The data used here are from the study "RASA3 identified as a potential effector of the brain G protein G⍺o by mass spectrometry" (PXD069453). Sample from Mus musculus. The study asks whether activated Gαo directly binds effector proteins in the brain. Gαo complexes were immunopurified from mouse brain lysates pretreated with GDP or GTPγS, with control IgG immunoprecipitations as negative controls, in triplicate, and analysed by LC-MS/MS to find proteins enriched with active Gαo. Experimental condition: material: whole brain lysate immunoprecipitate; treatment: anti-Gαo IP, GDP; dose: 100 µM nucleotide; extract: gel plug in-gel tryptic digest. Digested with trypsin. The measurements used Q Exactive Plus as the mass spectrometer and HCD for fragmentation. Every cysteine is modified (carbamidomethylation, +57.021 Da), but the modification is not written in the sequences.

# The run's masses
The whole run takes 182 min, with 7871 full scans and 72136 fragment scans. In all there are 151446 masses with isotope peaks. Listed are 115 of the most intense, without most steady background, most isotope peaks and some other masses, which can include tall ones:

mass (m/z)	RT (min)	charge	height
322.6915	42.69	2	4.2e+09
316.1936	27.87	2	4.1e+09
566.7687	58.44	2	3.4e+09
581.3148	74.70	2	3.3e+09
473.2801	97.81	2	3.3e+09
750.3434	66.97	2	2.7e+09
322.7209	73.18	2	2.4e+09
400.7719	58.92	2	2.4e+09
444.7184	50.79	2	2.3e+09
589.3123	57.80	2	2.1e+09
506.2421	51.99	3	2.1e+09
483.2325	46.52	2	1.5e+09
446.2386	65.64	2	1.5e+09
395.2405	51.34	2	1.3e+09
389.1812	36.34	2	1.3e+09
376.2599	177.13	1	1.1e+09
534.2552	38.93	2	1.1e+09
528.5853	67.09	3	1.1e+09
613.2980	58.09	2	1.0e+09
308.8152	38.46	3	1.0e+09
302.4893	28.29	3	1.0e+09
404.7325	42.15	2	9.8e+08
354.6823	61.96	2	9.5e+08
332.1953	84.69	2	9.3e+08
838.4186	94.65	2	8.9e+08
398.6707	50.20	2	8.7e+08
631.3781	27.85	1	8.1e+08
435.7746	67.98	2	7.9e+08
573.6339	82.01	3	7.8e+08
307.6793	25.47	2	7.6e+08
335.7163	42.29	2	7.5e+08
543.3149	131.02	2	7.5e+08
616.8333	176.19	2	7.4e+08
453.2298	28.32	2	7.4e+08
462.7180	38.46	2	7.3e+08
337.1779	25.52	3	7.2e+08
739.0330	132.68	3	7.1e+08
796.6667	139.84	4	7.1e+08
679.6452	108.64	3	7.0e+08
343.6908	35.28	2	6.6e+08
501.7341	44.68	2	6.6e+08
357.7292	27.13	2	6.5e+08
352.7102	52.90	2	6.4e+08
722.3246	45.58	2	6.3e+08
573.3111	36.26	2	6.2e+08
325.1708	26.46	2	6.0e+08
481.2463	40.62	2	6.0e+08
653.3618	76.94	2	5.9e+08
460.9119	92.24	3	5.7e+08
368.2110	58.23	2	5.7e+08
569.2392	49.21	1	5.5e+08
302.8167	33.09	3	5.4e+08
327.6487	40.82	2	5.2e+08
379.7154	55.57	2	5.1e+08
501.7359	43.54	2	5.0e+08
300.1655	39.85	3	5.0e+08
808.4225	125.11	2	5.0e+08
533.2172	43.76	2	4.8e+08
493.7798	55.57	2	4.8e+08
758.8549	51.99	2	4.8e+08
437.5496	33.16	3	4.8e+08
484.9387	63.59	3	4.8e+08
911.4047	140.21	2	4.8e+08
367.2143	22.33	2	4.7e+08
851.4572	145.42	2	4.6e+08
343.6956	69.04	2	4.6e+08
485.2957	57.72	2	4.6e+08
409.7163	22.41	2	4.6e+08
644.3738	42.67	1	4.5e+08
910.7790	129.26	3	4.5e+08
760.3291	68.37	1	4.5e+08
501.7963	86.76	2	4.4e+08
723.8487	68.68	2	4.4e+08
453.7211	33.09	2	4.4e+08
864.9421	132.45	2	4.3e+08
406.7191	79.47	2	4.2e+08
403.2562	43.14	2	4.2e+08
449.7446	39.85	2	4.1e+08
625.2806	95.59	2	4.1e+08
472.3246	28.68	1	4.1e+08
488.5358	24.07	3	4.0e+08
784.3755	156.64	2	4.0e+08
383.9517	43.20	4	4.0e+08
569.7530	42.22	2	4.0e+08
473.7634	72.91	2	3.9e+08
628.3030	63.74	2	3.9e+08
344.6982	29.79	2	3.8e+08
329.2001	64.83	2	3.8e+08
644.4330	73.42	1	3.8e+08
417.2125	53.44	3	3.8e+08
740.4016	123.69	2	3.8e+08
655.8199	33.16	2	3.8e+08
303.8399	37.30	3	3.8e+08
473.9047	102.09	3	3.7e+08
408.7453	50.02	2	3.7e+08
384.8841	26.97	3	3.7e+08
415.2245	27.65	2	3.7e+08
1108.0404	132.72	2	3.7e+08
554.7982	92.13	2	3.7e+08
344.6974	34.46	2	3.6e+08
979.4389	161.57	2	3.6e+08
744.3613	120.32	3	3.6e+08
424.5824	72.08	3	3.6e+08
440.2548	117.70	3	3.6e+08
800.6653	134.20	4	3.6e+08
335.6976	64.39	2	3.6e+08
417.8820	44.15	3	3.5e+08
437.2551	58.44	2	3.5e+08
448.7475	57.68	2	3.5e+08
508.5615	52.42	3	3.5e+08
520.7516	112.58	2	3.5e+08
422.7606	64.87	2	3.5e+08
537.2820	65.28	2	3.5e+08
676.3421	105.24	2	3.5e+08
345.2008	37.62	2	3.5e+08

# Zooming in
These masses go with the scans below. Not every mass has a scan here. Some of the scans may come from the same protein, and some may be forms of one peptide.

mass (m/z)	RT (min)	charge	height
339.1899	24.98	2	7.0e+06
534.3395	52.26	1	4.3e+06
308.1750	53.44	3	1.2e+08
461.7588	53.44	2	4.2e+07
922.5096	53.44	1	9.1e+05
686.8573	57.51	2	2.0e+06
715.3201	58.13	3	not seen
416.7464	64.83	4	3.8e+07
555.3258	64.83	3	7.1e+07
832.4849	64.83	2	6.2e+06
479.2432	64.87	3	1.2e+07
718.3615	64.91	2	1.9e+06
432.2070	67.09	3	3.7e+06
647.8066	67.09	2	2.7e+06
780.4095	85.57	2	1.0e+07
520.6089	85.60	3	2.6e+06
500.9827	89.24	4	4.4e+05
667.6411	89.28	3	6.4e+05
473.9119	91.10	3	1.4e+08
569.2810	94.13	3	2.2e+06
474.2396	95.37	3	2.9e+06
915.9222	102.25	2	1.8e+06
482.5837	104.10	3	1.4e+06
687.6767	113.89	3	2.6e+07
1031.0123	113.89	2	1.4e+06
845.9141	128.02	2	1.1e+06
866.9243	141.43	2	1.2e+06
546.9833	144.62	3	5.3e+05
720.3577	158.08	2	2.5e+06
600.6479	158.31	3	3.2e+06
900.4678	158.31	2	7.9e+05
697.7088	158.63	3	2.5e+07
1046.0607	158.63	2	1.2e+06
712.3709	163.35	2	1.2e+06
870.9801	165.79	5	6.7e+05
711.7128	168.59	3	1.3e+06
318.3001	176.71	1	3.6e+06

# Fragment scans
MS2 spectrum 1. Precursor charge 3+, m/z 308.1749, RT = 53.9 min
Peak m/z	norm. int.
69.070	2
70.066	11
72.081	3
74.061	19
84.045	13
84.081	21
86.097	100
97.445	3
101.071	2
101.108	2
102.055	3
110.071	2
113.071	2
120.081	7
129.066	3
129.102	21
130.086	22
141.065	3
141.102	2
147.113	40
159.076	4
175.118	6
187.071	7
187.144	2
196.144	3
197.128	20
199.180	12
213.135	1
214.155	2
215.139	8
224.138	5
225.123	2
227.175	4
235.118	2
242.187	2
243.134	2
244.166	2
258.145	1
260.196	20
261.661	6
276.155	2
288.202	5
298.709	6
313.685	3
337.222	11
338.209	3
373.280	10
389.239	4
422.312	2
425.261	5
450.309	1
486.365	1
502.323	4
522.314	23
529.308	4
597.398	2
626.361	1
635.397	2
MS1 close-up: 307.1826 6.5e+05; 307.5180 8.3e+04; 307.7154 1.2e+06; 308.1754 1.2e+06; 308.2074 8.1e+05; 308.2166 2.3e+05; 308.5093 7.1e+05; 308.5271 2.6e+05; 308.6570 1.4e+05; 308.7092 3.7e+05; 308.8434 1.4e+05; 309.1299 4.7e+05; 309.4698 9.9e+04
Top hit: TGELPHLR
Assignment confidence: 0.99
Source protein: Unconventional myosin-Va (Myo5a, Q99104)
Identified fragments: immonium L/I = 86.097; y4 = 522.314; a1 = 74.061; immonium E-H2O = 84.045; immonium P = 70.066; y1 = 175.118; y4²⁺ = 261.661; y2 = 288.202; y3 = 425.261; b2 = 159.076; b2-H2O = 141.065; immonium E = 102.055; y5 = 635.397; immonium H = 110.071; y3²⁺ = 213.135

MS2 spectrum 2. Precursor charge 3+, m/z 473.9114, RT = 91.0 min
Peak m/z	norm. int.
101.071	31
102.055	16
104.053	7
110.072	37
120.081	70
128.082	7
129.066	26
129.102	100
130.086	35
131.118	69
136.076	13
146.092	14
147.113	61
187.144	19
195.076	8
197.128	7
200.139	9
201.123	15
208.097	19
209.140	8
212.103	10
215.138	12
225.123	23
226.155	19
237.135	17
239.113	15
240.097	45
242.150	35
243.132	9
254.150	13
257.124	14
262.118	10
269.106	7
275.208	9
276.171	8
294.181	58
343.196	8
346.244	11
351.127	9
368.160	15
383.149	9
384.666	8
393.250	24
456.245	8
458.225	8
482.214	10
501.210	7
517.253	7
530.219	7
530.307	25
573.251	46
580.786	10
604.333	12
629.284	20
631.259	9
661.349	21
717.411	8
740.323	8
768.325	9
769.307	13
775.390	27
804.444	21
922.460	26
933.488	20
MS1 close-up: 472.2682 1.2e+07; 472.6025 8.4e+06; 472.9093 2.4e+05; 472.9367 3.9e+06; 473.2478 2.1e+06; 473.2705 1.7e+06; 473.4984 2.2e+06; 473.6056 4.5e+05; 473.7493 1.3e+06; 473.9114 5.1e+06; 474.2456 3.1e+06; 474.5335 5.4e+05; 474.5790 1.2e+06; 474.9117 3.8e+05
Top hit: LQQQFNMHVFK
Assignment confidence: 0.99
Source protein: Unconventional myosin-Va (Myo5a, Q99104)
Identified fragments: y1-H2O = 129.102; immonium F = 120.081; y1 = 147.113; y2 = 294.181; immonium H = 110.072; b2 = 242.150; y1-NH3 = 130.086; immonium Q = 101.071; y6 = 775.390; y7 = 922.460; y4 = 530.307; y3 = 393.250; b2-NH3 = 225.123; y5 = 661.349; internal-NMHV = 482.214; internal-NMH = 383.149; y2-H2O = 276.171; internal-FNMH = 530.219; immonium M = 104.053; y8-NH3²⁺ = 517.253; y3²⁺ = 197.128

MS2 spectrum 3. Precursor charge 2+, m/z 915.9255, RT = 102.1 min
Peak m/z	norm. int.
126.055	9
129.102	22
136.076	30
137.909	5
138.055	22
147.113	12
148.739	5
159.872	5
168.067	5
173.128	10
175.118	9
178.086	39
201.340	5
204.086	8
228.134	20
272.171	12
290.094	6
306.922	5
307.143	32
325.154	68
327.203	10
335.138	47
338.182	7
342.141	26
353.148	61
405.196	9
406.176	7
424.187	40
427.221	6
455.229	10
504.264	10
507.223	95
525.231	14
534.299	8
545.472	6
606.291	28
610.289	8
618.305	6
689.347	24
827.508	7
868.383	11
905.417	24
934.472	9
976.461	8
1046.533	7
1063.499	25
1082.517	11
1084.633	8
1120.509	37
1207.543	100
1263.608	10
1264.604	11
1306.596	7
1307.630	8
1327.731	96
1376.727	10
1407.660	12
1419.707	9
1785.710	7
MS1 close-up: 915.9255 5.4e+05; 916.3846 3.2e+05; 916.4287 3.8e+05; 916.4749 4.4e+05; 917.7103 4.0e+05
Top hit: (+42.01)-YFATVSGSASEANVEEK
Assignment confidence: 0.85
Could also be: another sequence or form, probability 0.15
Source protein: Unconventional myosin-Va (Myo5a, Q99104)
Identified fragments: y12 = 1207.543; b4-H2O = 507.223; a2 = 325.154; b2 = 353.148; b2-H2O = 335.138; b3 = 424.187; a1 = 178.086; y11 = 1120.509; immonium Y = 136.076; b5-H2O = 606.291; y10 = 1063.499; y6 = 689.347; y8 = 905.417; y1-H2O = 129.102; b4 = 525.231; y14 = 1407.660; y1 = 147.113; y4 = 504.264; y3 = 405.196; y9 = 976.461; b3-H2O = 406.176; y13 = 1306.596; y5 = 618.305

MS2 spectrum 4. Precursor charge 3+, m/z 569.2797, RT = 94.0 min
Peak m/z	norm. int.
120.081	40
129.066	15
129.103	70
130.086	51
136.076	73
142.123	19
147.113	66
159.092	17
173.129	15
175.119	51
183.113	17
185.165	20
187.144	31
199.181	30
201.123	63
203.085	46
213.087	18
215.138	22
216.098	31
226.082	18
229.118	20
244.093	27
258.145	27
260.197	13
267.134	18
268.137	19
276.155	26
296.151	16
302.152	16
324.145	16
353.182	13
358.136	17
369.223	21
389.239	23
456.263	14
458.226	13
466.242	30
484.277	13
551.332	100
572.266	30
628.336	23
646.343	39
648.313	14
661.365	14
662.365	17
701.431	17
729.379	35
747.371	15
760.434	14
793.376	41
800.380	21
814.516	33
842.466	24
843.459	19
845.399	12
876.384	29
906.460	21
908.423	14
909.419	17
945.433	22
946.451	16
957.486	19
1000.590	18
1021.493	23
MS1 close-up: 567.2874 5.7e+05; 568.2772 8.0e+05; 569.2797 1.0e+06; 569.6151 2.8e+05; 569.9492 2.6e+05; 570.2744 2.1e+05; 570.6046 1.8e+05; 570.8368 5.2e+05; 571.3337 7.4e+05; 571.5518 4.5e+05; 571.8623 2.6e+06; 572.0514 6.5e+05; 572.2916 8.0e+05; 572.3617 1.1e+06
Top hit: LTNENLDLM(+15.99)EQLEK
Assignment confidence: 0.99
Source protein: a variant or close relative of Unconventional myosin-Va (Myo5a, Q99104)
Identified fragments: y1-H2O = 129.103; y1 = 147.113; y1-NH3 = 130.086; y6 = 793.376; y5 = 646.343; y6-CH4SO = 729.379; a2 = 187.144; b5 = 572.266; y2-H2O = 258.145; y2 = 276.155; y7-CH4SO = 842.466; y5-H2O = 628.336; y3 = 389.239; y8 = 1021.493; b2 = 215.138; y7 = 906.460; b7 = 800.380; y8-CH4SO = 957.486; internal-NEN = 358.136; b4 = 458.226

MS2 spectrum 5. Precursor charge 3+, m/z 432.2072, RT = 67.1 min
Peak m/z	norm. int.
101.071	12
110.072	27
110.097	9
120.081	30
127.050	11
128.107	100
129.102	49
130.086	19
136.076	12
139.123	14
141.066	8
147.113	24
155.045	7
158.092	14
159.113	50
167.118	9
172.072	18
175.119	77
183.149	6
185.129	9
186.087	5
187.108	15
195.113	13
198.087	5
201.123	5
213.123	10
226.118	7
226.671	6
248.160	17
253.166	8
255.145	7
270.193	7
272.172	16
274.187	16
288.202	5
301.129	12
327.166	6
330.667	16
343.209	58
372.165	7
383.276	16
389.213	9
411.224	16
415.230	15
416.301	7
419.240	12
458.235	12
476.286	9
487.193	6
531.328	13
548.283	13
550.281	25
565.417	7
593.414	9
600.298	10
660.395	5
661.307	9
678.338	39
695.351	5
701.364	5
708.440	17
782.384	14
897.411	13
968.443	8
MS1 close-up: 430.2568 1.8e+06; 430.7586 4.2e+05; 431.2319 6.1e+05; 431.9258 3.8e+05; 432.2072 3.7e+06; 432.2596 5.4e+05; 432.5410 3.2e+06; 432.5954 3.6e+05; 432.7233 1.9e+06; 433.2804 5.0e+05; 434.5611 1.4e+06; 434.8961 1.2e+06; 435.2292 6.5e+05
Top hit: (+42.01)-LGNADSFHYTK
Assignment confidence: 0.85
Could also be: another sequence or form, probability 0.15
Source protein: Unconventional myosin-Va (Myo5a, Q99104)
Identified fragments: a1 = 128.107; y1-H2O = 129.102; immonium F = 120.081; immonium H = 110.072; y1 = 147.113; y1-NH3 = 130.086; y2 = 248.160; y3 = 411.224; y6 = 782.384; b2-H2O = 195.113; y4 = 548.283; y7 = 897.411; immonium Y = 136.076; b2 = 213.123; a2 = 185.129; y8 = 968.443; internal-SFH = 372.165; internal-DSFH = 487.193; b3 = 327.166; y5 = 695.351

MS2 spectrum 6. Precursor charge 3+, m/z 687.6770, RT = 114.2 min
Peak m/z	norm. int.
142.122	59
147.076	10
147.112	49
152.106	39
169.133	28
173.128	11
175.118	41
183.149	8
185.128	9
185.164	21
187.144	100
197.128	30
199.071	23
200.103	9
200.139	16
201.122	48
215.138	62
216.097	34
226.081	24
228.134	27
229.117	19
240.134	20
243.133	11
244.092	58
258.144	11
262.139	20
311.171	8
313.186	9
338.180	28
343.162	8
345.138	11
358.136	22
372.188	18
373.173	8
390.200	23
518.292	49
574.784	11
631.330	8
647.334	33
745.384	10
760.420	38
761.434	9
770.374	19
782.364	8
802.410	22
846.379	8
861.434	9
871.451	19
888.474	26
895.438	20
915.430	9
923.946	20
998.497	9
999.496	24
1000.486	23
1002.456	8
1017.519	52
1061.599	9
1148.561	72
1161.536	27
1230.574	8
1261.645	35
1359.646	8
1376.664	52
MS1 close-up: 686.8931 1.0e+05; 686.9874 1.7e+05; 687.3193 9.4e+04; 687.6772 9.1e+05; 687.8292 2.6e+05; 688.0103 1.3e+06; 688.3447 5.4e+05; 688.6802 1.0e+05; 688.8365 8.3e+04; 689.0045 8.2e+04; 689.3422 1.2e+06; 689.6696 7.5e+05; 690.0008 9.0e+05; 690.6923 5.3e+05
Against scan 4, this peptide measures about 355.19 Da heavier. Shared peaks include scan 4's b2 and y1. Shifted by that mass: scan 4's y6 to 1148.561 (y9 here), y7 to 1261.645 (y10 here), y8 to 1376.664 (y11 here).
Top hit: LTNENLDLMEQLEKQDK
Assignment confidence: 0.99
Source protein: a variant or close relative of Unconventional myosin-Va (Myo5a, Q99104)
Identified fragments: a2 = 187.144; y9 = 1148.561; b2 = 215.138; internal-NE = 244.092; y8 = 1017.519; y11 = 1376.664; y1 = 147.112; y4 = 518.292; internal-LD-CO = 201.122; y6 = 760.420; y10 = 1261.645; internal-TN = 216.097; y5 = 647.334; b2-H2O = 197.128; internal-NL = 228.134; y7 = 888.474; internal-NE-H2O = 226.081; y8-H2O = 999.496; y3 = 390.200; y8-NH3 = 1000.486; internal-NEN = 358.136; y13²⁺ = 802.410; internal-EK-H2O = 240.134; b8-H2O = 895.438; y15²⁺ = 923.946; y2 = 262.139; y7-NH3 = 871.451; internal-LD = 229.117; y3-H2O = 372.188; internal-NL-CO = 200.139; internal-LE = 243.133; internal-EK = 258.144; internal-TNE = 345.138; y9²⁺ = 574.784; y12²⁺ = 745.384; y15-NH3²⁺ = 915.430; b7-H2O = 782.364; b3-H2O = 311.171; y3-NH3 = 373.173; y11-NH3 = 1359.646; internal-NLD = 343.162; y10²⁺ = 631.330

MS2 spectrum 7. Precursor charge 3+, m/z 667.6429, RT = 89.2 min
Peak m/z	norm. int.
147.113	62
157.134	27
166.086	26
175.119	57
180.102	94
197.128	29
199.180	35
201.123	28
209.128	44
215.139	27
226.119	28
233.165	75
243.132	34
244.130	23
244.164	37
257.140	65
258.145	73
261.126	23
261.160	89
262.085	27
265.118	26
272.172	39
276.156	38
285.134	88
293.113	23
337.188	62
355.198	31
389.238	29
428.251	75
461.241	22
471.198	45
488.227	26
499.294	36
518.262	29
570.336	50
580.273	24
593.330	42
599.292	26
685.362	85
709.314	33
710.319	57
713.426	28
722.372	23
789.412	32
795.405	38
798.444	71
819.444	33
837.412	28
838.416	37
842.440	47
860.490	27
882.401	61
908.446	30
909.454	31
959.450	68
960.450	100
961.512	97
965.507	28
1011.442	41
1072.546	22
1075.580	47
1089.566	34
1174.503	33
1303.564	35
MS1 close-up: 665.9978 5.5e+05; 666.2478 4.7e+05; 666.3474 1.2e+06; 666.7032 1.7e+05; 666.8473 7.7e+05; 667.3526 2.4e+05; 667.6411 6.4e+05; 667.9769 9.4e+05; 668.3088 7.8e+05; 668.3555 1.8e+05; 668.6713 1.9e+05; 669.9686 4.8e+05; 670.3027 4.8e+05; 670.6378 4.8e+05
Top hit: HFADKVEYQ(+0.98)CEGFLEK
Assignment confidence: 0.98
Source protein: Unconventional myosin-Va (Myo5a, Q99104)
Identified fragments: b2 = 285.134; y2-H2O = 258.145; a2 = 257.140; y1 = 147.113; y7 = 882.401; b4 = 471.198; y5 = 593.330; y8 = 1011.442; y2 = 276.156; y9 = 1174.503; y3 = 389.238; b5 = 599.292; y6 = 722.372

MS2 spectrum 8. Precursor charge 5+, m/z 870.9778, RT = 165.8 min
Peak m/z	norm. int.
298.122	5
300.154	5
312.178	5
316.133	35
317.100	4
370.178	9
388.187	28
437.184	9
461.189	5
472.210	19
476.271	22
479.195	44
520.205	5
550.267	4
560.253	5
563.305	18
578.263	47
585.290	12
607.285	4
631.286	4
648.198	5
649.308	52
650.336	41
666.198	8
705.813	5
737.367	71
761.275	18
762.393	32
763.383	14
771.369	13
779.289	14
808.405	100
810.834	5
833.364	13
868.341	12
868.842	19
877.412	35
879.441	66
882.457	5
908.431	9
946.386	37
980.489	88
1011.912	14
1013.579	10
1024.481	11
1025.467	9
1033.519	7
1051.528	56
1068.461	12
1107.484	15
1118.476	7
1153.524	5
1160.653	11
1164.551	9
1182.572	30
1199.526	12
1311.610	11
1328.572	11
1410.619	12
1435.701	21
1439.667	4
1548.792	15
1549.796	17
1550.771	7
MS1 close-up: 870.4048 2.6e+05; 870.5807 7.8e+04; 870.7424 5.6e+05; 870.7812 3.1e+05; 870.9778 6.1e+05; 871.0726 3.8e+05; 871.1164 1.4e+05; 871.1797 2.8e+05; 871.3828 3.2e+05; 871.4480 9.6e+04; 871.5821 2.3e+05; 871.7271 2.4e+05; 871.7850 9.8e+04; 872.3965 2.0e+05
Top hit: DSDSCTIPPKHEPLTIFCDLMGVDYEEMCHWLCHR isolated at M+2
Assignment confidence: 0.90
Source protein: Unconventional myosin-Va (Myo5a, Q99104)
Identified fragments: y14²⁺ = 946.386; y12²⁺ iso1 = 868.842; y3 = 472.210; b7-H2O = 761.275; b19²⁺ = 1107.484; b7 = 779.289; y15²⁺ = 1011.912; y5 = 771.369; y4 = 585.290; y7 = 1068.461; y12²⁺ = 868.341; y6 = 908.431; b6 = 666.198; b15³⁺ = 560.253; y2 = 312.178; y11²⁺ = 810.834; b6-H2O = 648.198

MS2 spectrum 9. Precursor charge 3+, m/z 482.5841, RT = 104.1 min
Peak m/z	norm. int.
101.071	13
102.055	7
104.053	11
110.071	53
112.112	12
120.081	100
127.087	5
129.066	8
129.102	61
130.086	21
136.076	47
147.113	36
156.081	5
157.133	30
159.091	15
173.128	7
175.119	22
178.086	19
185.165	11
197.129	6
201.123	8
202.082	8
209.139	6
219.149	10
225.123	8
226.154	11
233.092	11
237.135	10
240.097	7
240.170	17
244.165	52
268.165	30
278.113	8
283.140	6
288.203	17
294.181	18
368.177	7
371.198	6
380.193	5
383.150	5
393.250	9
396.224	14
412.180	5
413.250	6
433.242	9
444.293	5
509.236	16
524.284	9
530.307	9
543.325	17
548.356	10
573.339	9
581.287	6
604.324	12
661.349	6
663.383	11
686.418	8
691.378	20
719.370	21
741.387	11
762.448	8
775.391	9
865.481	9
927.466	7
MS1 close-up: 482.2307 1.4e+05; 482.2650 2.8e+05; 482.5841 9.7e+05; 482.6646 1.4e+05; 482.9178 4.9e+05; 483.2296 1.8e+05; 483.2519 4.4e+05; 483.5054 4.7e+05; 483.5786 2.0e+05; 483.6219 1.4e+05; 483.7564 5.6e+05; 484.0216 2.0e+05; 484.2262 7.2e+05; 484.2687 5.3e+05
Compared with scan 2, the neutral mass is about 26.02 Da heavier. The peaks in common include that scan's y1, y2, y3, y3²⁺, y4, y5 and y6. Shifted by that mass: scan 2's b2 to 268.165.
Top hit: (+26.02)-LQQQFNMHVFK
Assignment confidence: 0.90
Source protein: Unconventional myosin-Va (Myo5a, Q99104)
Identified fragments: immonium F = 120.081; y1-H2O = 129.102; immonium H = 110.071; y1 = 147.113; b2 = 268.165; y1-NH3 = 130.086; y2 = 294.181; a2 = 240.170; b3 = 396.224; immonium Q = 101.071; a1 = 112.112; immonium M = 104.053; y4 = 530.307; y3 = 393.250; b4 = 524.284; y6 = 775.391; internal-MHV = 368.177; y5 = 661.349; y3²⁺ = 197.129; internal-NMH = 383.150

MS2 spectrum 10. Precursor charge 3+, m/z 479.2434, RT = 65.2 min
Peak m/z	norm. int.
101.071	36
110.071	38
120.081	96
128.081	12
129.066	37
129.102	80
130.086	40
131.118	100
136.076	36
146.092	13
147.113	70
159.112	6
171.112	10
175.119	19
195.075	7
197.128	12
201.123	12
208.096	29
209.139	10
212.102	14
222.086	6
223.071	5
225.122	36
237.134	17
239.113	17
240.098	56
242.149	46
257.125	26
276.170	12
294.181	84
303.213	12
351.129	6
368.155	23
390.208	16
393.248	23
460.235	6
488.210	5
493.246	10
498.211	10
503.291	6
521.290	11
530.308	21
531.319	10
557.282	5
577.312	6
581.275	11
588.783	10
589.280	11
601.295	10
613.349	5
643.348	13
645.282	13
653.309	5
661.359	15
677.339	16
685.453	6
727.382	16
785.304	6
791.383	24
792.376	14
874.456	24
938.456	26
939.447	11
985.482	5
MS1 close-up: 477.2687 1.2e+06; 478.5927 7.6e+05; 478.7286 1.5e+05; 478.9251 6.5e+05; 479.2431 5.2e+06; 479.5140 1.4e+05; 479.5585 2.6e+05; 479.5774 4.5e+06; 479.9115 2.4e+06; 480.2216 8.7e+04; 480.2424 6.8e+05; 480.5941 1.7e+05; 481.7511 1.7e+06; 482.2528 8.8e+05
Against scan 2, this peptide measures about 16.00 Da heavier. Recurring here: that scan's b2, y1, y2, y3, y3²⁺ and y4. Moved by the same mass: scan 2's y5 to 677.339, y6 to 791.383, y7 to 938.456.
Top hit: LQQQFNM(+15.99)HVFK
Assignment confidence: 0.99
Source protein: Unconventional myosin-Va (Myo5a, Q99104)
Identified fragments: immonium F = 120.081; y2 = 294.181; y1-H2O = 129.102; y1 = 147.113; b2 = 242.149; y1-NH3 = 130.086; immonium H = 110.071; b2-NH3 = 225.122; immonium Q = 101.071; y7 = 938.456; y6 = 791.383; y7-CH4SO = 874.456; y3 = 393.248; y4 = 530.308; y5 = 677.339; y2-H2O = 276.170; y3²⁺ = 197.128; y9-NH3²⁺ = 589.280; internal-NM(+15.99)HV = 498.211; y5-CH4SO = 613.349; y10-NH3²⁺ = 653.309

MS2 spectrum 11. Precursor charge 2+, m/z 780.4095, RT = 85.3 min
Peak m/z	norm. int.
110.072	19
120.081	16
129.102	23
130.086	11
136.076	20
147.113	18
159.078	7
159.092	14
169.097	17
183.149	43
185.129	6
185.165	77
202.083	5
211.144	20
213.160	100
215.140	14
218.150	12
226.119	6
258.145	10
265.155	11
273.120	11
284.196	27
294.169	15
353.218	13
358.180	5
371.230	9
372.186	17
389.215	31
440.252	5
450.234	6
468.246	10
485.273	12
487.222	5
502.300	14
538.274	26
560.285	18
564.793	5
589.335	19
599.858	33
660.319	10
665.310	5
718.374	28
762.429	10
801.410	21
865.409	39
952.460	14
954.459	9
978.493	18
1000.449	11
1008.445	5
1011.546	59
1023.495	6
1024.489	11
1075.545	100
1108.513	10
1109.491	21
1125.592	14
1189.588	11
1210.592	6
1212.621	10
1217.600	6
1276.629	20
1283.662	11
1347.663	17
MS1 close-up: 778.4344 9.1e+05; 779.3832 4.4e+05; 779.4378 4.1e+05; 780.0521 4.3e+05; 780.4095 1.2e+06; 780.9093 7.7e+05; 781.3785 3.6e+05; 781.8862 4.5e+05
Top hit: VLASNPIM(+15.99)ESIGNAK
Assignment confidence: 0.99
Source protein: Unconventional myosin-Va (Myo5a, Q99104)
Identified fragments: y10 = 1075.545; b2 = 213.160; a2 = 185.165; y10-CH4SO = 1011.546; internal-PI-CO = 183.149; y8 = 865.409; y4 = 389.215; y7 = 718.374; b3 = 284.196; y10²⁺ = 538.274; y1-H2O = 129.102; y8-CH4SO = 801.410; internal-PI = 211.144; y12 = 1276.629; y6 = 589.335; y9 = 978.493; y1 = 147.113; y4-NH3 = 372.186; y13 = 1347.663; y5 = 502.300; y11-CH4SO = 1125.592; b4-H2O = 353.218; b5 = 485.273; y2 = 218.150; internal-ASN = 273.120; y13-CH4SO = 1283.662; y11 = 1189.588; y1-NH3 = 130.086; b5-NH3 = 468.246; y12-CH4SO = 1212.621; internal-SIG = 258.145; b9-NH3 = 954.459; b4 = 371.230; internal-AS = 159.078; internal-LA = 185.129; internal-SN = 202.083; internal-PIM(+15.99)E = 487.222; internal-PIM(+15.99) = 358.180

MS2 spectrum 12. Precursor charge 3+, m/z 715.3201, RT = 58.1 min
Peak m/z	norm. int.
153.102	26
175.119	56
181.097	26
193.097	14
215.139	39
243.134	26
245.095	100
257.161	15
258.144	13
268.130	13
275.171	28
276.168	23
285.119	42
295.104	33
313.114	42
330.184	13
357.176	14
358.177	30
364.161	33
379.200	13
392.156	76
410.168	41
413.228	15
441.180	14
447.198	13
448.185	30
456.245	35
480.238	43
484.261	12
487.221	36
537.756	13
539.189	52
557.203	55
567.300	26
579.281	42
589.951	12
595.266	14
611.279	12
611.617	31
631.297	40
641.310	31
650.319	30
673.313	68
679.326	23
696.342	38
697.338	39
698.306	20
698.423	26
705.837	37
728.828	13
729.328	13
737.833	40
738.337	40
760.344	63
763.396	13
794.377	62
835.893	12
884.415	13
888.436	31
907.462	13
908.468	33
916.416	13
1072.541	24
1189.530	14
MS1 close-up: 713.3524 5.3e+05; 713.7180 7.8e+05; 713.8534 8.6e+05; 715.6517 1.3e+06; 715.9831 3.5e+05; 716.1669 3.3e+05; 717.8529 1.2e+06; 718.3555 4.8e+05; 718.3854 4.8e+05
Top hit: (-17.03)-QGGSPM(+15.99)IEGVDDAKEM(+15.99)AHTR
Assignment confidence: 0.99
Source protein: Unconventional myosin-Va (Myo5a, Q99104)
Identified fragments: internal-PM(+15.99) = 245.095; b5-H2O = 392.156; y12²⁺ = 673.313; y6 = 760.344; y14²⁺ = 794.377; y1 = 175.119; b6 = 557.203; b6-H2O = 539.189; y8²⁺ = 480.238; b4 = 313.114; a4 = 285.119; b5 = 410.168; y13²⁺ iso1 = 738.337; y5 = 631.297; y13²⁺ = 737.833; internal-IE-CO = 215.139; y6-CH4SO = 696.342; y13-CH4SO²⁺ = 705.837; internal-PM(+15.99)IE = 487.221; b4-H2O = 295.104; y7 = 888.436; y12-CH4SO²⁺ = 641.310; internal-PM(+15.99)I = 358.177; internal-IE = 243.134; y5-CH4SO = 567.300; y2 = 276.168; y3 = 413.228; y10²⁺ = 595.266; y10 = 1189.530; y16²⁺ = 916.416; y16-CH4SO²⁺ = 884.415; y13-NH3²⁺ = 729.328; y13-H2O²⁺ = 728.828; y9²⁺ = 537.756; internal-KE = 258.144; y4 = 484.261

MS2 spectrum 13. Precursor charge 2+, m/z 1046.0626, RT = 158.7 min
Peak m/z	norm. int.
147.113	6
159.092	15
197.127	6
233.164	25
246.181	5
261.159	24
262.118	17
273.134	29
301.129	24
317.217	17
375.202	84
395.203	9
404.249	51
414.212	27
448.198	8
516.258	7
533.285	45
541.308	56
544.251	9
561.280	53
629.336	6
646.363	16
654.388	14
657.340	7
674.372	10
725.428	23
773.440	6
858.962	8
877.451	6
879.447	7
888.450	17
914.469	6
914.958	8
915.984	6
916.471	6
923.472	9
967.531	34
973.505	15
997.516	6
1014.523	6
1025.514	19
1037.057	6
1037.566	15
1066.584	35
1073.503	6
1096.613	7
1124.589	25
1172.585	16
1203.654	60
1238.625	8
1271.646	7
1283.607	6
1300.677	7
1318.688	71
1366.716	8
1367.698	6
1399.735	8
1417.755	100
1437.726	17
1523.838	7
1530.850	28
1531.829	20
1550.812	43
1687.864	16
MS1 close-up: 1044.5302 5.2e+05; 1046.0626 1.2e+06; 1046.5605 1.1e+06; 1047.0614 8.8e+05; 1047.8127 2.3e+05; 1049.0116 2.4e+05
Top hit: LFNWIVDHVNQALHSAVK
Assignment confidence: 0.99
Source protein: Unconventional myosin-Va (Myo5a, Q99104)
Identified fragments: y13 = 1417.755; b3 = 375.202; y12 = 1318.688; y11 = 1203.654; y5 = 541.308; b4 = 561.280; y4 = 404.249; a4 = 533.285; b13 = 1550.812; y9 = 967.531; internal-NW-CO = 273.134; y14 = 1530.850; internal-NWI = 414.212; b9 = 1124.589; a2 = 233.164; b2 = 261.159; internal-NW = 301.129; y7 = 725.428; b8 = 1025.514; y3 = 317.217; b12 = 1437.726; internal-FN = 262.118; b7 = 888.450; b14 = 1687.864; precursor-H2O²⁺ iso1 = 1037.566; immonium W = 159.092; y6 = 654.388; b5 = 674.372; b4-NH3 = 544.251; b16²⁺ = 923.472; internal-HSAV = 395.203; y13-H2O = 1399.735; internal-FNW = 448.198; y15²⁺ = 858.962; b10 = 1238.625; b16-NH3²⁺ = 914.958; b15-NH3²⁺ = 879.447; y12-H2O = 1300.677; b5-NH3 = 657.340; b6 = 773.440; y1 = 147.113; precursor-H2O²⁺ = 1037.057; b16-H2O²⁺ = 914.469; y16²⁺ = 915.984; y2 = 246.181

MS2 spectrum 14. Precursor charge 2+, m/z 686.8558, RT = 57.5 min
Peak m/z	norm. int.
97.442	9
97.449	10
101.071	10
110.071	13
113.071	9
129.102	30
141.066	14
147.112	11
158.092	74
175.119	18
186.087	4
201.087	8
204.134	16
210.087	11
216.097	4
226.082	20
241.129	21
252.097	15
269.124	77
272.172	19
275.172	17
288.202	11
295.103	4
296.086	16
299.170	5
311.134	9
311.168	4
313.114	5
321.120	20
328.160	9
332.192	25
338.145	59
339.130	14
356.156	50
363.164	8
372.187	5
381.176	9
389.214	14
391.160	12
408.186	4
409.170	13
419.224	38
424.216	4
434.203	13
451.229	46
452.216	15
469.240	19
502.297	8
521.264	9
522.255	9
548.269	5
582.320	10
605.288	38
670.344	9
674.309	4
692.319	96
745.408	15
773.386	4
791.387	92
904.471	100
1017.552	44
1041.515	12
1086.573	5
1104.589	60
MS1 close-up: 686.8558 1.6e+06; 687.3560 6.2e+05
Top hit: (+26.02)-NQSIIVSGESGAGK
Assignment confidence: 0.85
Could also be: another sequence or form, probability 0.15
Source protein: Unconventional myosin-Va (Myo5a, Q99104) (or a close relative)
Identified fragments: y10 = 904.471; y8 = 692.319; y9 = 791.387; b2 = 269.124; y12 = 1104.589; b3-H2O = 338.145; b3 = 356.156; b4-H2O = 451.229; y11 = 1017.552; y5 = 419.224; y7 = 605.288; y1-H2O = 129.102; y4 = 332.192; a2 = 241.129; b4 = 469.240; y3 = 275.172; y2 = 204.134; b2-NH3 = 252.097; b4-NH3 = 452.216; b1 = 141.066; b3-NH3 = 339.130; b10 = 1041.515; y1 = 147.112; immonium Q = 101.071; b5 = 582.320; a1 = 113.071; a3 = 328.160; y6 = 548.269; y12-H2O = 1086.573; y8-H2O = 674.309; internal-GAG = 186.087; internal-QS = 216.097

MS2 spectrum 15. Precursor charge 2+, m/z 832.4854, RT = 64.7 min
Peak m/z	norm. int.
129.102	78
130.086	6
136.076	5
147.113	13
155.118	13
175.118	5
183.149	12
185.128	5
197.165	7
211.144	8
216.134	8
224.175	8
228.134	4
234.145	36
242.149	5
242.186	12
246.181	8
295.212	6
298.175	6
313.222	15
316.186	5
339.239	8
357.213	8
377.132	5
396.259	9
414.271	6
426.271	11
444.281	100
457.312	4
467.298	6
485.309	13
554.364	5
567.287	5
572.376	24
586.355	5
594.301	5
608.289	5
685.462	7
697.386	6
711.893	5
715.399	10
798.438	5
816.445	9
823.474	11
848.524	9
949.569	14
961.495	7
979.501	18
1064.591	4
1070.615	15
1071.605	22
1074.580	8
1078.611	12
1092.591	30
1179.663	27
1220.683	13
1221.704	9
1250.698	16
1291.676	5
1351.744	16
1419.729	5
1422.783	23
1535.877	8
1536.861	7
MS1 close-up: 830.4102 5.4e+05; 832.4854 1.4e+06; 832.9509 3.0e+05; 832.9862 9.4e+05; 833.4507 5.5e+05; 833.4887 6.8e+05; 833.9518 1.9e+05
Top hit: KLATATETYIKPISK
Assignment confidence: 0.99
Source protein: Unconventional myosin-Va (Myo5a, Q99104)
Identified fragments: y4 = 444.281; y1-H2O = 129.102; y2 = 234.145; b10 = 1092.591; y10 = 1179.663; y5 = 572.376; y13 = 1422.783; b9 = 979.501; y11 = 1250.698; y12 = 1351.744; b3 = 313.222; y8 = 949.569; b11 = 1220.683; y1 = 147.113; b5 = 485.309; b2 = 242.186; internal-PI-CO = 183.149; y9 = 1078.611; y4-H2O = 426.271; precursor-H2O²⁺ = 823.474; b7 = 715.399; b4-H2O = 396.259; b8 = 816.445; y7 = 848.524; internal-LATA = 357.213; internal-PI = 211.144; y2-H2O = 216.134; internal-IKP = 339.239; y14 = 1535.877; b10-H2O = 1074.580; b2-H2O = 224.175; y6 = 685.462; b9-H2O = 961.495; b4 = 414.271; internal-PIS = 298.175; b3-H2O = 295.212; b7-H2O = 697.386; y1-NH3 = 130.086; b5-H2O = 467.298; internal-LA = 185.128; y5-H2O = 554.364; b6 = 586.355; immonium Y = 136.076; y13²⁺ = 711.893; b8-H2O = 798.438; a5 = 457.312; a10 = 1064.591

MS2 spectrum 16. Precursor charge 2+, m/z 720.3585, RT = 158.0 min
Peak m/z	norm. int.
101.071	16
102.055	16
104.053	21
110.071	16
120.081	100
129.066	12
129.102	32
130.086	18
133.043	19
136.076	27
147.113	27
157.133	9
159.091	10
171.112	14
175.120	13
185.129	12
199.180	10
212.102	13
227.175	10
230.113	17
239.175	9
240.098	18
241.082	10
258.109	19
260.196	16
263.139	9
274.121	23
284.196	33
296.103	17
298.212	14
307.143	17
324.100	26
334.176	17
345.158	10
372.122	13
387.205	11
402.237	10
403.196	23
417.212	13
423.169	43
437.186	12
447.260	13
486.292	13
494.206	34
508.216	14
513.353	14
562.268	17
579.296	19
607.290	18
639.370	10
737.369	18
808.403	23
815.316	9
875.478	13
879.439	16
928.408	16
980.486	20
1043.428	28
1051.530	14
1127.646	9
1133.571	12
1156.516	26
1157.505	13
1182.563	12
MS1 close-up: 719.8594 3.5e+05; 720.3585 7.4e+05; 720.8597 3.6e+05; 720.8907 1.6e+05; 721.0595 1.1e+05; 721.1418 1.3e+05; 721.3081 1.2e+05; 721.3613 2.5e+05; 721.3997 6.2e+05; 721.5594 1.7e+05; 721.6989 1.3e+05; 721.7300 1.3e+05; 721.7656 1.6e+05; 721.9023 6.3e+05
Top hit: LGILDLLDEECK + a sodium ion in place of a proton (+21.982 Da) (site open)
Assignment confidence: 0.90
Source protein: Unconventional myosin-Va (Myo5a, Q99104) (or a close relative)
Identified fragments: b3 = 284.196; y1-H2O = 129.102; y8 = 1043.428; y1 = 147.113; y9 = 1156.516; immonium C(cam) = 133.043; y1-NH3 = 130.086; y2 = 307.143; immonium E = 102.055; y7 = 928.408; b2 = 171.112; b8 = 875.478; b10 = 1133.571; y6 = 815.316

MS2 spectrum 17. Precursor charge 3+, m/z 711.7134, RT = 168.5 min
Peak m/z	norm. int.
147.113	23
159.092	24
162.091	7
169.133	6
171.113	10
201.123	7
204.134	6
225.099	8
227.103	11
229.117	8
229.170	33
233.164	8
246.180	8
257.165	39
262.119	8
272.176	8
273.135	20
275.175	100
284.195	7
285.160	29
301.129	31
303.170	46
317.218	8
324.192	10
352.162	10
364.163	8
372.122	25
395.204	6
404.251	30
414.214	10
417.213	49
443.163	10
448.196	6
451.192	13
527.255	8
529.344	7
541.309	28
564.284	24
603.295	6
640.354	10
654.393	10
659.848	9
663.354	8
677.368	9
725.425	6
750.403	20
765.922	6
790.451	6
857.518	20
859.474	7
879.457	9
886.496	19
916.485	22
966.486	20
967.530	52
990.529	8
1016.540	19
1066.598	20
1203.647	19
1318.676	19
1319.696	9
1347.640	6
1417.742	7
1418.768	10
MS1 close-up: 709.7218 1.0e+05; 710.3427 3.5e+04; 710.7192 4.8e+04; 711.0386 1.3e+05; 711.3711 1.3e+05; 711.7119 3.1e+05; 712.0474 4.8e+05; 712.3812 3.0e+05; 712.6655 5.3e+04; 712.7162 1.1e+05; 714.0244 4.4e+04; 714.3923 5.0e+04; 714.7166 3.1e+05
Against scan 13, the neutral mass is about 42.01 Da heavier. Recurring here: scan 13's y4, y5, y6, y7, y9, y11, y12 and y13. Shifted by that mass: that scan's b2 to 303.170, b3 to 417.213, b4 to 603.295.
Top hit: (+42.01)-LFNWIVDHVNQALHSAVK
Assignment confidence: 0.80
Could also be: another sequence or form, probability 0.20
Source protein: Unconventional myosin-Va (Myo5a, Q99104), if the peptide is right
Identified fragments: a2 = 275.175; y9 = 967.530; b3 = 417.213; b2 = 303.170; internal-NW = 301.129; y4 = 404.251; b2-H2O = 285.160; y5 = 541.309; immonium W = 159.092; y1 = 147.113; y10 = 1066.598; internal-NW-CO = 273.135; y12 = 1318.676; y11 = 1203.647; y6 = 654.393; internal-VDH = 352.162; internal-AV = 171.113; internal-NWI = 414.214; y12²⁺ = 659.848; y3 = 317.218; internal-HS = 225.099; internal-FN = 262.119; y2 = 246.180; y13 = 1417.742; y7 = 725.425; y14²⁺ = 765.922; internal-HSAV = 395.204; b4 = 603.295; internal-FNW = 448.196

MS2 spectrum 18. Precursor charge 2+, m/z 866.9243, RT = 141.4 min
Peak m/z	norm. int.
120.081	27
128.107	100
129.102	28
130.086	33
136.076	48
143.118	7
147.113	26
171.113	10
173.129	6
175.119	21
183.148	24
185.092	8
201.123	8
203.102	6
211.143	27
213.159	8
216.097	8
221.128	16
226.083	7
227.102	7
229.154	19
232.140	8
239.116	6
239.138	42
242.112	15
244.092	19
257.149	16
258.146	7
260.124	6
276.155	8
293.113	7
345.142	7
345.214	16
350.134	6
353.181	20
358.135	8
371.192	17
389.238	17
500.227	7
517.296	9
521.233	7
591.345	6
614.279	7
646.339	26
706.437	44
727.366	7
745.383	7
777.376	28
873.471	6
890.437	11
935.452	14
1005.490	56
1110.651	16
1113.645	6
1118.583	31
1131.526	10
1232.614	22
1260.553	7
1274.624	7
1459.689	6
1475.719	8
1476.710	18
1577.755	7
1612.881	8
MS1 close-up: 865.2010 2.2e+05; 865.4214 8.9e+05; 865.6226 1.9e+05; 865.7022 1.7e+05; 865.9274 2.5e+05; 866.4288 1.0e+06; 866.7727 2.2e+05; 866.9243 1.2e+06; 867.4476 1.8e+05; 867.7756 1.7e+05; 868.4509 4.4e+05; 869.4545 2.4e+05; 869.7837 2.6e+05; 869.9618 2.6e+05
Against scan 4, this peptide measures about 27.02 Da heavier. Shared peaks include that scan's y1, y2, y3 and y5.
Top hit: (+43.01)-LTNENLDLMEQLEK
Assignment confidence: 0.80
Could also be: another sequence or form, probability 0.20
Source protein: a variant or close relative of Unconventional myosin-Va (Myo5a, Q99104), if the peptide is right
Identified fragments: y8 = 1005.490; y1-NH3 = 130.086; y9 = 1118.583; y6 = 777.376; a1 = 129.102; y5 = 646.339; y1 = 147.113; y10 = 1232.614; internal-EQL-H2O = 353.181; internal-EQL = 371.192; y3 = 389.238; y4 = 517.296; internal-NEN = 358.135; y2 = 276.155; b2 = 258.146; internal-TNE = 345.142

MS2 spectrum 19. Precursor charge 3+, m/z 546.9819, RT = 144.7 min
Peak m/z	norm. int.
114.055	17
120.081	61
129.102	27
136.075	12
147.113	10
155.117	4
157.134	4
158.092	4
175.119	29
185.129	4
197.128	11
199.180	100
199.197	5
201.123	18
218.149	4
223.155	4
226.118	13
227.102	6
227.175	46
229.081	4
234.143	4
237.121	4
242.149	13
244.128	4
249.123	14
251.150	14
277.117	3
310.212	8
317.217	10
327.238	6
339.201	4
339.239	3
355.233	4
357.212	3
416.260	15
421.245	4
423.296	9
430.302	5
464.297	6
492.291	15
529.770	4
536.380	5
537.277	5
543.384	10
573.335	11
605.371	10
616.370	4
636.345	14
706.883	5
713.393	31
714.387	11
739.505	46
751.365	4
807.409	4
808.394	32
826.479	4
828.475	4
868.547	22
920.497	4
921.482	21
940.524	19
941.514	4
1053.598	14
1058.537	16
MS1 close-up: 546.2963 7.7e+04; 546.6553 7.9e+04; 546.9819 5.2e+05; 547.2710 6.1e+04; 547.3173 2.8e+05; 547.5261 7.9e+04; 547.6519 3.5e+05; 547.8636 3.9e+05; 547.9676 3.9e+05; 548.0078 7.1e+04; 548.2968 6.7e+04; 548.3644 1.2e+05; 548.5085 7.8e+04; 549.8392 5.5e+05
Top hit: ILAGILHLGN(+0.98)VGFASR
Assignment confidence: 0.99
Source protein: Unconventional myosin-Va (Myo5a, Q99104)
Identified fragments: a2 = 199.180; immonium F = 120.081; b2 = 227.175; y8 = 808.394; y1 = 175.119; y9 = 921.482; y10 = 1058.537; internal-LH = 251.150; y6 = 636.345; internal-LAG = 242.149; a4 = 327.238; y5 = 537.277; y14²⁺ = 706.883; internal-LH-CO = 223.155; b4 = 355.233; internal-LA-CO = 157.134; y1-NH3 = 158.092; internal-LA = 185.129; y10²⁺ = 529.770; y7 = 751.365

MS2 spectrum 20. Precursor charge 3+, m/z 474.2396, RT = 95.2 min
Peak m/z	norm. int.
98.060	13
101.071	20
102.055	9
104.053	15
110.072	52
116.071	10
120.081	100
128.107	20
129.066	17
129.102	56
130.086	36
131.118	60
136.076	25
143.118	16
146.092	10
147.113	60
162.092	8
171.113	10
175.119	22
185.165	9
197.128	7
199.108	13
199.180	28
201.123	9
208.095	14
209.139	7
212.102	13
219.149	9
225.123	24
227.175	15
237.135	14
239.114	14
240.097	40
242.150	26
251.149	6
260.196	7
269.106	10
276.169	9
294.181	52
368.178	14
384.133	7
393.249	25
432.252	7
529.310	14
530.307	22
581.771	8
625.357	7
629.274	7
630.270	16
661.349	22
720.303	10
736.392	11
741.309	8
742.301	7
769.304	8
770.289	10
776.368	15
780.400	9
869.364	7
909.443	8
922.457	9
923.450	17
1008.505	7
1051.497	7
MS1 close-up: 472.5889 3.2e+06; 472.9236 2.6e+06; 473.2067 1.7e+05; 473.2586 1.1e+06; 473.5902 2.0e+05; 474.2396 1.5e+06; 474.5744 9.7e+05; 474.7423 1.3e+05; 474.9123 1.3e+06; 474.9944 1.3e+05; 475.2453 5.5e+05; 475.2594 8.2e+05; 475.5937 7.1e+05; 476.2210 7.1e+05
Compared with scan 2, the neutral mass is about 0.98 Da heavier. Shared peaks include scan 2's b2, y1, y2, y3, y3²⁺, y4 and y5. Shifted by that mass: scan 2's y6 to 776.368, y7 to 923.450.
Top hit: LQQQFN(+0.98)MHVFK
Assignment confidence: 0.95
Source protein: Unconventional myosin-Va (Myo5a, Q99104)
Identified fragments: immonium F = 120.081; y1 = 147.113; y1-H2O = 129.102; immonium H = 110.072; y2 = 294.181; y1-NH3 = 130.086; b2 = 242.150; y3 = 393.249; b2-NH3 = 225.123; y5 = 661.349; y4 = 530.307; immonium Q = 101.071; y7 = 923.450; y6 = 776.368; immonium M = 104.053; internal-HV = 237.135; internal-MHV = 368.178; internal-MH = 269.106; y2-H2O = 276.169; y9-NH3²⁺ = 581.771; y3²⁺ = 197.128; internal-N(+0.98)MH = 384.133; internal-HV-CO = 209.139; y8 = 1051.497

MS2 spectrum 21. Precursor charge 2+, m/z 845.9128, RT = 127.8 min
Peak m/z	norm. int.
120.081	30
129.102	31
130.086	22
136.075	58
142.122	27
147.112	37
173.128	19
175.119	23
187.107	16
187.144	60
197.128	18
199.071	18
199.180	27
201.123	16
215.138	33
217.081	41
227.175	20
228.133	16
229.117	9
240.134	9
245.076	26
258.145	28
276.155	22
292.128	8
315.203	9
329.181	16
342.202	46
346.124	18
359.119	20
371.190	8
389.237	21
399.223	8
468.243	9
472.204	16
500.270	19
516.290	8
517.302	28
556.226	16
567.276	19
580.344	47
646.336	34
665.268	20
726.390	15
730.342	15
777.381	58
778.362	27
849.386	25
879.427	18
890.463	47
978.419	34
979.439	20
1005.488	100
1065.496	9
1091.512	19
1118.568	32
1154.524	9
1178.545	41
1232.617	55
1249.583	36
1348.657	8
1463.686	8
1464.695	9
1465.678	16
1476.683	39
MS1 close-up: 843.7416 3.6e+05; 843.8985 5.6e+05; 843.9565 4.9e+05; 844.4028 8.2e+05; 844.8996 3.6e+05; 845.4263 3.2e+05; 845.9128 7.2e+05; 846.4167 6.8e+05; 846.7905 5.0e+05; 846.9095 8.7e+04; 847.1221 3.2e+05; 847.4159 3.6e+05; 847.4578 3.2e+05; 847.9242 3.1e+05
Compared with scan 4, this peptide measures about 15.01 Da lighter. Shared peaks include that scan's b2, y1, y2, y3 and y5.
Top hit: LTN(+0.98)ENLDLMEQLEK
Assignment confidence: 0.85
Could also be: another sequence or form, probability 0.15
Source protein: a variant or close relative of Unconventional myosin-Va (Myo5a, Q99104)
Identified fragments: y8 = 1005.488; a2 = 187.144; y6 = 777.381; y10 = 1232.617; y7 = 890.463; internal-LDL = 342.202; internal-TN(+0.98) = 217.081; y12 = 1476.683; y1 = 147.112; y5 = 646.336; b2 = 215.138; y9 = 1118.568; y1-H2O = 129.102; y4 = 517.302; y2-H2O = 258.145; internal-N(+0.98)E = 245.076; y2 = 276.155; y1-NH3 = 130.086; y3 = 389.237; internal-N(+0.98)EN = 359.119; y4-NH3 = 500.270; b2-H2O = 197.128; internal-TN(+0.98)-H2O = 199.071; internal-TN(+0.98)E = 346.124; internal-NL = 228.133; internal-N(+0.98)ENL = 472.204; internal-LD-CO = 201.123; b5-NH3 = 556.226; y12-NH3²⁺ = 730.342; internal-LD = 229.117; internal-EQL = 371.190

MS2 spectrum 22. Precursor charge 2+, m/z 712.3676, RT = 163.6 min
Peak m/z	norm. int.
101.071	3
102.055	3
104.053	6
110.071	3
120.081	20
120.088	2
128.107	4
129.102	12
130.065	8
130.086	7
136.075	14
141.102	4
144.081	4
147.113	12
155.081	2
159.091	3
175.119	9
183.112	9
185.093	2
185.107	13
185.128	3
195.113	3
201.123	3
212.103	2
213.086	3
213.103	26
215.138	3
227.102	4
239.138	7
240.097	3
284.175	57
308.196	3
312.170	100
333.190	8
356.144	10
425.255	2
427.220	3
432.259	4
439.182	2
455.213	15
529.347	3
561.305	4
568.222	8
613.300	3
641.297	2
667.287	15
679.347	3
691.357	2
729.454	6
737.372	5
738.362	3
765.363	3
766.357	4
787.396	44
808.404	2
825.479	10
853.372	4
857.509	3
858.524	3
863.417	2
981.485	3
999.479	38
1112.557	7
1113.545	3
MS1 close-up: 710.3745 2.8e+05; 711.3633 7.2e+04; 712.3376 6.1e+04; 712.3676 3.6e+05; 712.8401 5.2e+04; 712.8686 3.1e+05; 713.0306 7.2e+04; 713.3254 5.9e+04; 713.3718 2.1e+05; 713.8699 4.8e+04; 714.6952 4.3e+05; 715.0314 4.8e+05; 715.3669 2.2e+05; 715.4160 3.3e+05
Top hit: (+26.02)-VWIPDPEEVWK
Assignment confidence: 0.85
Could also be: another sequence or form, probability 0.15
Source protein: Unconventional myosin-Va (Myo5a, Q99104)
Identified fragments: b2 = 312.170; a2 = 284.175; y6 = 787.396; y8 = 999.479; internal-PDPEEV = 667.287; internal-PEEV = 455.213; y1 = 147.113; y1-H2O = 129.102; internal-PEE = 356.144; y2 = 333.190; internal-PDPEE = 568.222; y1-NH3 = 130.086; y9 = 1112.557; internal-PE = 227.102; y4 = 561.305; y3 = 432.259; immonium W = 159.091; internal-PD = 213.086; immonium E = 102.055; internal-PDPE = 439.182; b3 = 425.255; b7 = 863.417; internal-PD-CO = 185.093

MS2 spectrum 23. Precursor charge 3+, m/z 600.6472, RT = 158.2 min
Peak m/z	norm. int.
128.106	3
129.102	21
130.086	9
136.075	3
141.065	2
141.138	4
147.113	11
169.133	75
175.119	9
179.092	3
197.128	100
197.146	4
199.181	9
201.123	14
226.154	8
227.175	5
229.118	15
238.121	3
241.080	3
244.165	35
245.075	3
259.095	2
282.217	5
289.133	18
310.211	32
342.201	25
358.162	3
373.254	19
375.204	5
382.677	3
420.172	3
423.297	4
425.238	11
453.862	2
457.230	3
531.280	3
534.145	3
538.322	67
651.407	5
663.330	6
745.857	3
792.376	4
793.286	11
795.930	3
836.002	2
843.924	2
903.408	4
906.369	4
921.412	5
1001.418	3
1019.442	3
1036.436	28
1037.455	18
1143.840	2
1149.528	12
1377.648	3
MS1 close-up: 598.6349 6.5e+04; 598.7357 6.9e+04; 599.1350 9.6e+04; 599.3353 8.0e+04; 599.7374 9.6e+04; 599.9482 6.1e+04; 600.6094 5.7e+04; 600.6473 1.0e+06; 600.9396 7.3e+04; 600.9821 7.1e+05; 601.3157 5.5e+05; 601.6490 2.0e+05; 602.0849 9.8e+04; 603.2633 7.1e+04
Top hit: (+26.02)-LGILDLLDEECKMPK
Assignment confidence: 0.90
Source protein: Unconventional myosin-Va (Myo5a, Q99104)
Identified fragments: b2 = 197.128; a2 = 169.133; b5 = 538.322; y2 = 244.165; b3 = 310.211; y8 = 1036.436; internal-ILD = 342.201; y1-H2O = 129.102; internal-CK = 289.133; internal-LD = 229.118; internal-LD-CO = 201.123; y9 = 1149.528; y1 = 147.113; y1-NH3 = 130.086; internal-IL-CO = 199.181; y2-H2O = 226.154; y5 = 663.330; b6 = 651.407; y7 = 921.412; internal-IL = 227.175; y3 = 375.204; a3 = 282.217; y6 = 792.376; b4 = 423.297; y7-H2O = 903.408; y11 = 1377.648; internal-LDE = 358.162; y12²⁺ = 745.857; internal-DLLD = 457.230; internal-DEEC = 534.145; internal-CKM = 420.172; internal-DE = 245.075

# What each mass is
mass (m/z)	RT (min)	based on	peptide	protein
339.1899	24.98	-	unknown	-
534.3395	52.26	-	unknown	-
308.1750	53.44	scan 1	TGELPHLR	Myo5a
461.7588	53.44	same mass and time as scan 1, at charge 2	TGELPHLR	Myo5a
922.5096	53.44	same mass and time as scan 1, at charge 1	TGELPHLR	Myo5a
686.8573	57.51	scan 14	(+26.02)-NQSIIVSGESGAGK	Myo5a (or a close relative)
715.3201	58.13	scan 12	(-17.03)-QGGSPM(+15.99)IEGVDDAKEM(+15.99)AHTR	Myo5a
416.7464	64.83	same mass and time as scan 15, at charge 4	KLATATETYIKPISK	Myo5a
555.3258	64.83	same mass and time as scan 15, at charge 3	KLATATETYIKPISK	Myo5a
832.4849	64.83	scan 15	KLATATETYIKPISK	Myo5a
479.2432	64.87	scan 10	LQQQFNM(+15.99)HVFK	Myo5a
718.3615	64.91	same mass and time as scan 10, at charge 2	LQQQFNM(+15.99)HVFK	Myo5a
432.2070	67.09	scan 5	(+42.01)-LGNADSFHYTK	Myo5a
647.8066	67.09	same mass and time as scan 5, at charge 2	(+42.01)-LGNADSFHYTK	Myo5a
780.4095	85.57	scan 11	VLASNPIM(+15.99)ESIGNAK	Myo5a
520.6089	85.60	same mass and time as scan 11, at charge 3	VLASNPIM(+15.99)ESIGNAK	Myo5a
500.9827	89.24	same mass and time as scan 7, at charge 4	HFADKVEYQ(+0.98)CEGFLEK	Myo5a
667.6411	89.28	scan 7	HFADKVEYQ(+0.98)CEGFLEK	Myo5a
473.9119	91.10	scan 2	LQQQFNMHVFK	Myo5a
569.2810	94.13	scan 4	LTNENLDLM(+15.99)EQLEK	a variant or close relative of Myo5a
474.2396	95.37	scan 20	LQQQFN(+0.98)MHVFK	Myo5a
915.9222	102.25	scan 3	(+42.01)-YFATVSGSASEANVEEK	Myo5a
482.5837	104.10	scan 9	(+26.02)-LQQQFNMHVFK	Myo5a
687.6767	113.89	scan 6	LTNENLDLMEQLEKQDK	a variant or close relative of Myo5a
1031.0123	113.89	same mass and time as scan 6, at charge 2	LTNENLDLMEQLEKQDK	a variant or close relative of Myo5a
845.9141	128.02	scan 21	LTN(+0.98)ENLDLMEQLEK	a variant or close relative of Myo5a
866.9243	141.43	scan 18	(+43.01)-LTNENLDLMEQLEK (uncertain)	a variant or close relative of Myo5a, if the peptide is right
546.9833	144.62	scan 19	ILAGILHLGN(+0.98)VGFASR	Myo5a
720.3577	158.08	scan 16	LGILDLLDEECK, carrying a sodium ion in place of a proton (+21.982 Da) at an undetermined site	Myo5a (or a close relative)
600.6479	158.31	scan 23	(+26.02)-LGILDLLDEECKMPK	Myo5a
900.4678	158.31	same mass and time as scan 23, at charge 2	(+26.02)-LGILDLLDEECKMPK	Myo5a
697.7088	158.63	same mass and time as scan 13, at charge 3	LFNWIVDHVNQALHSAVK	Myo5a
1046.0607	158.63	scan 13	LFNWIVDHVNQALHSAVK	Myo5a
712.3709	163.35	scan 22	(+26.02)-VWIPDPEEVWK	Myo5a
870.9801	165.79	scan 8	DSDSCTIPPKHEPLTIFCDLMGVDYEEMCHWLCHR isolated at M+2	Myo5a
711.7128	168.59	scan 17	(+42.01)-LFNWIVDHVNQALHSAVK (uncertain)	Myo5a, if the peptide is right
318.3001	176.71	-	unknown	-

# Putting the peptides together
- Scans 1, 2, 3, 4, 5, 6, 7, 8, 9, 10, 11, 12, 13, 14, 15, 16, 19, 20, 21, 22 and 23: 17 peptides of Unconventional myosin-Va (Myo5a, Q99104) or of its close relatives. Scans 17 and 18 may belong here too.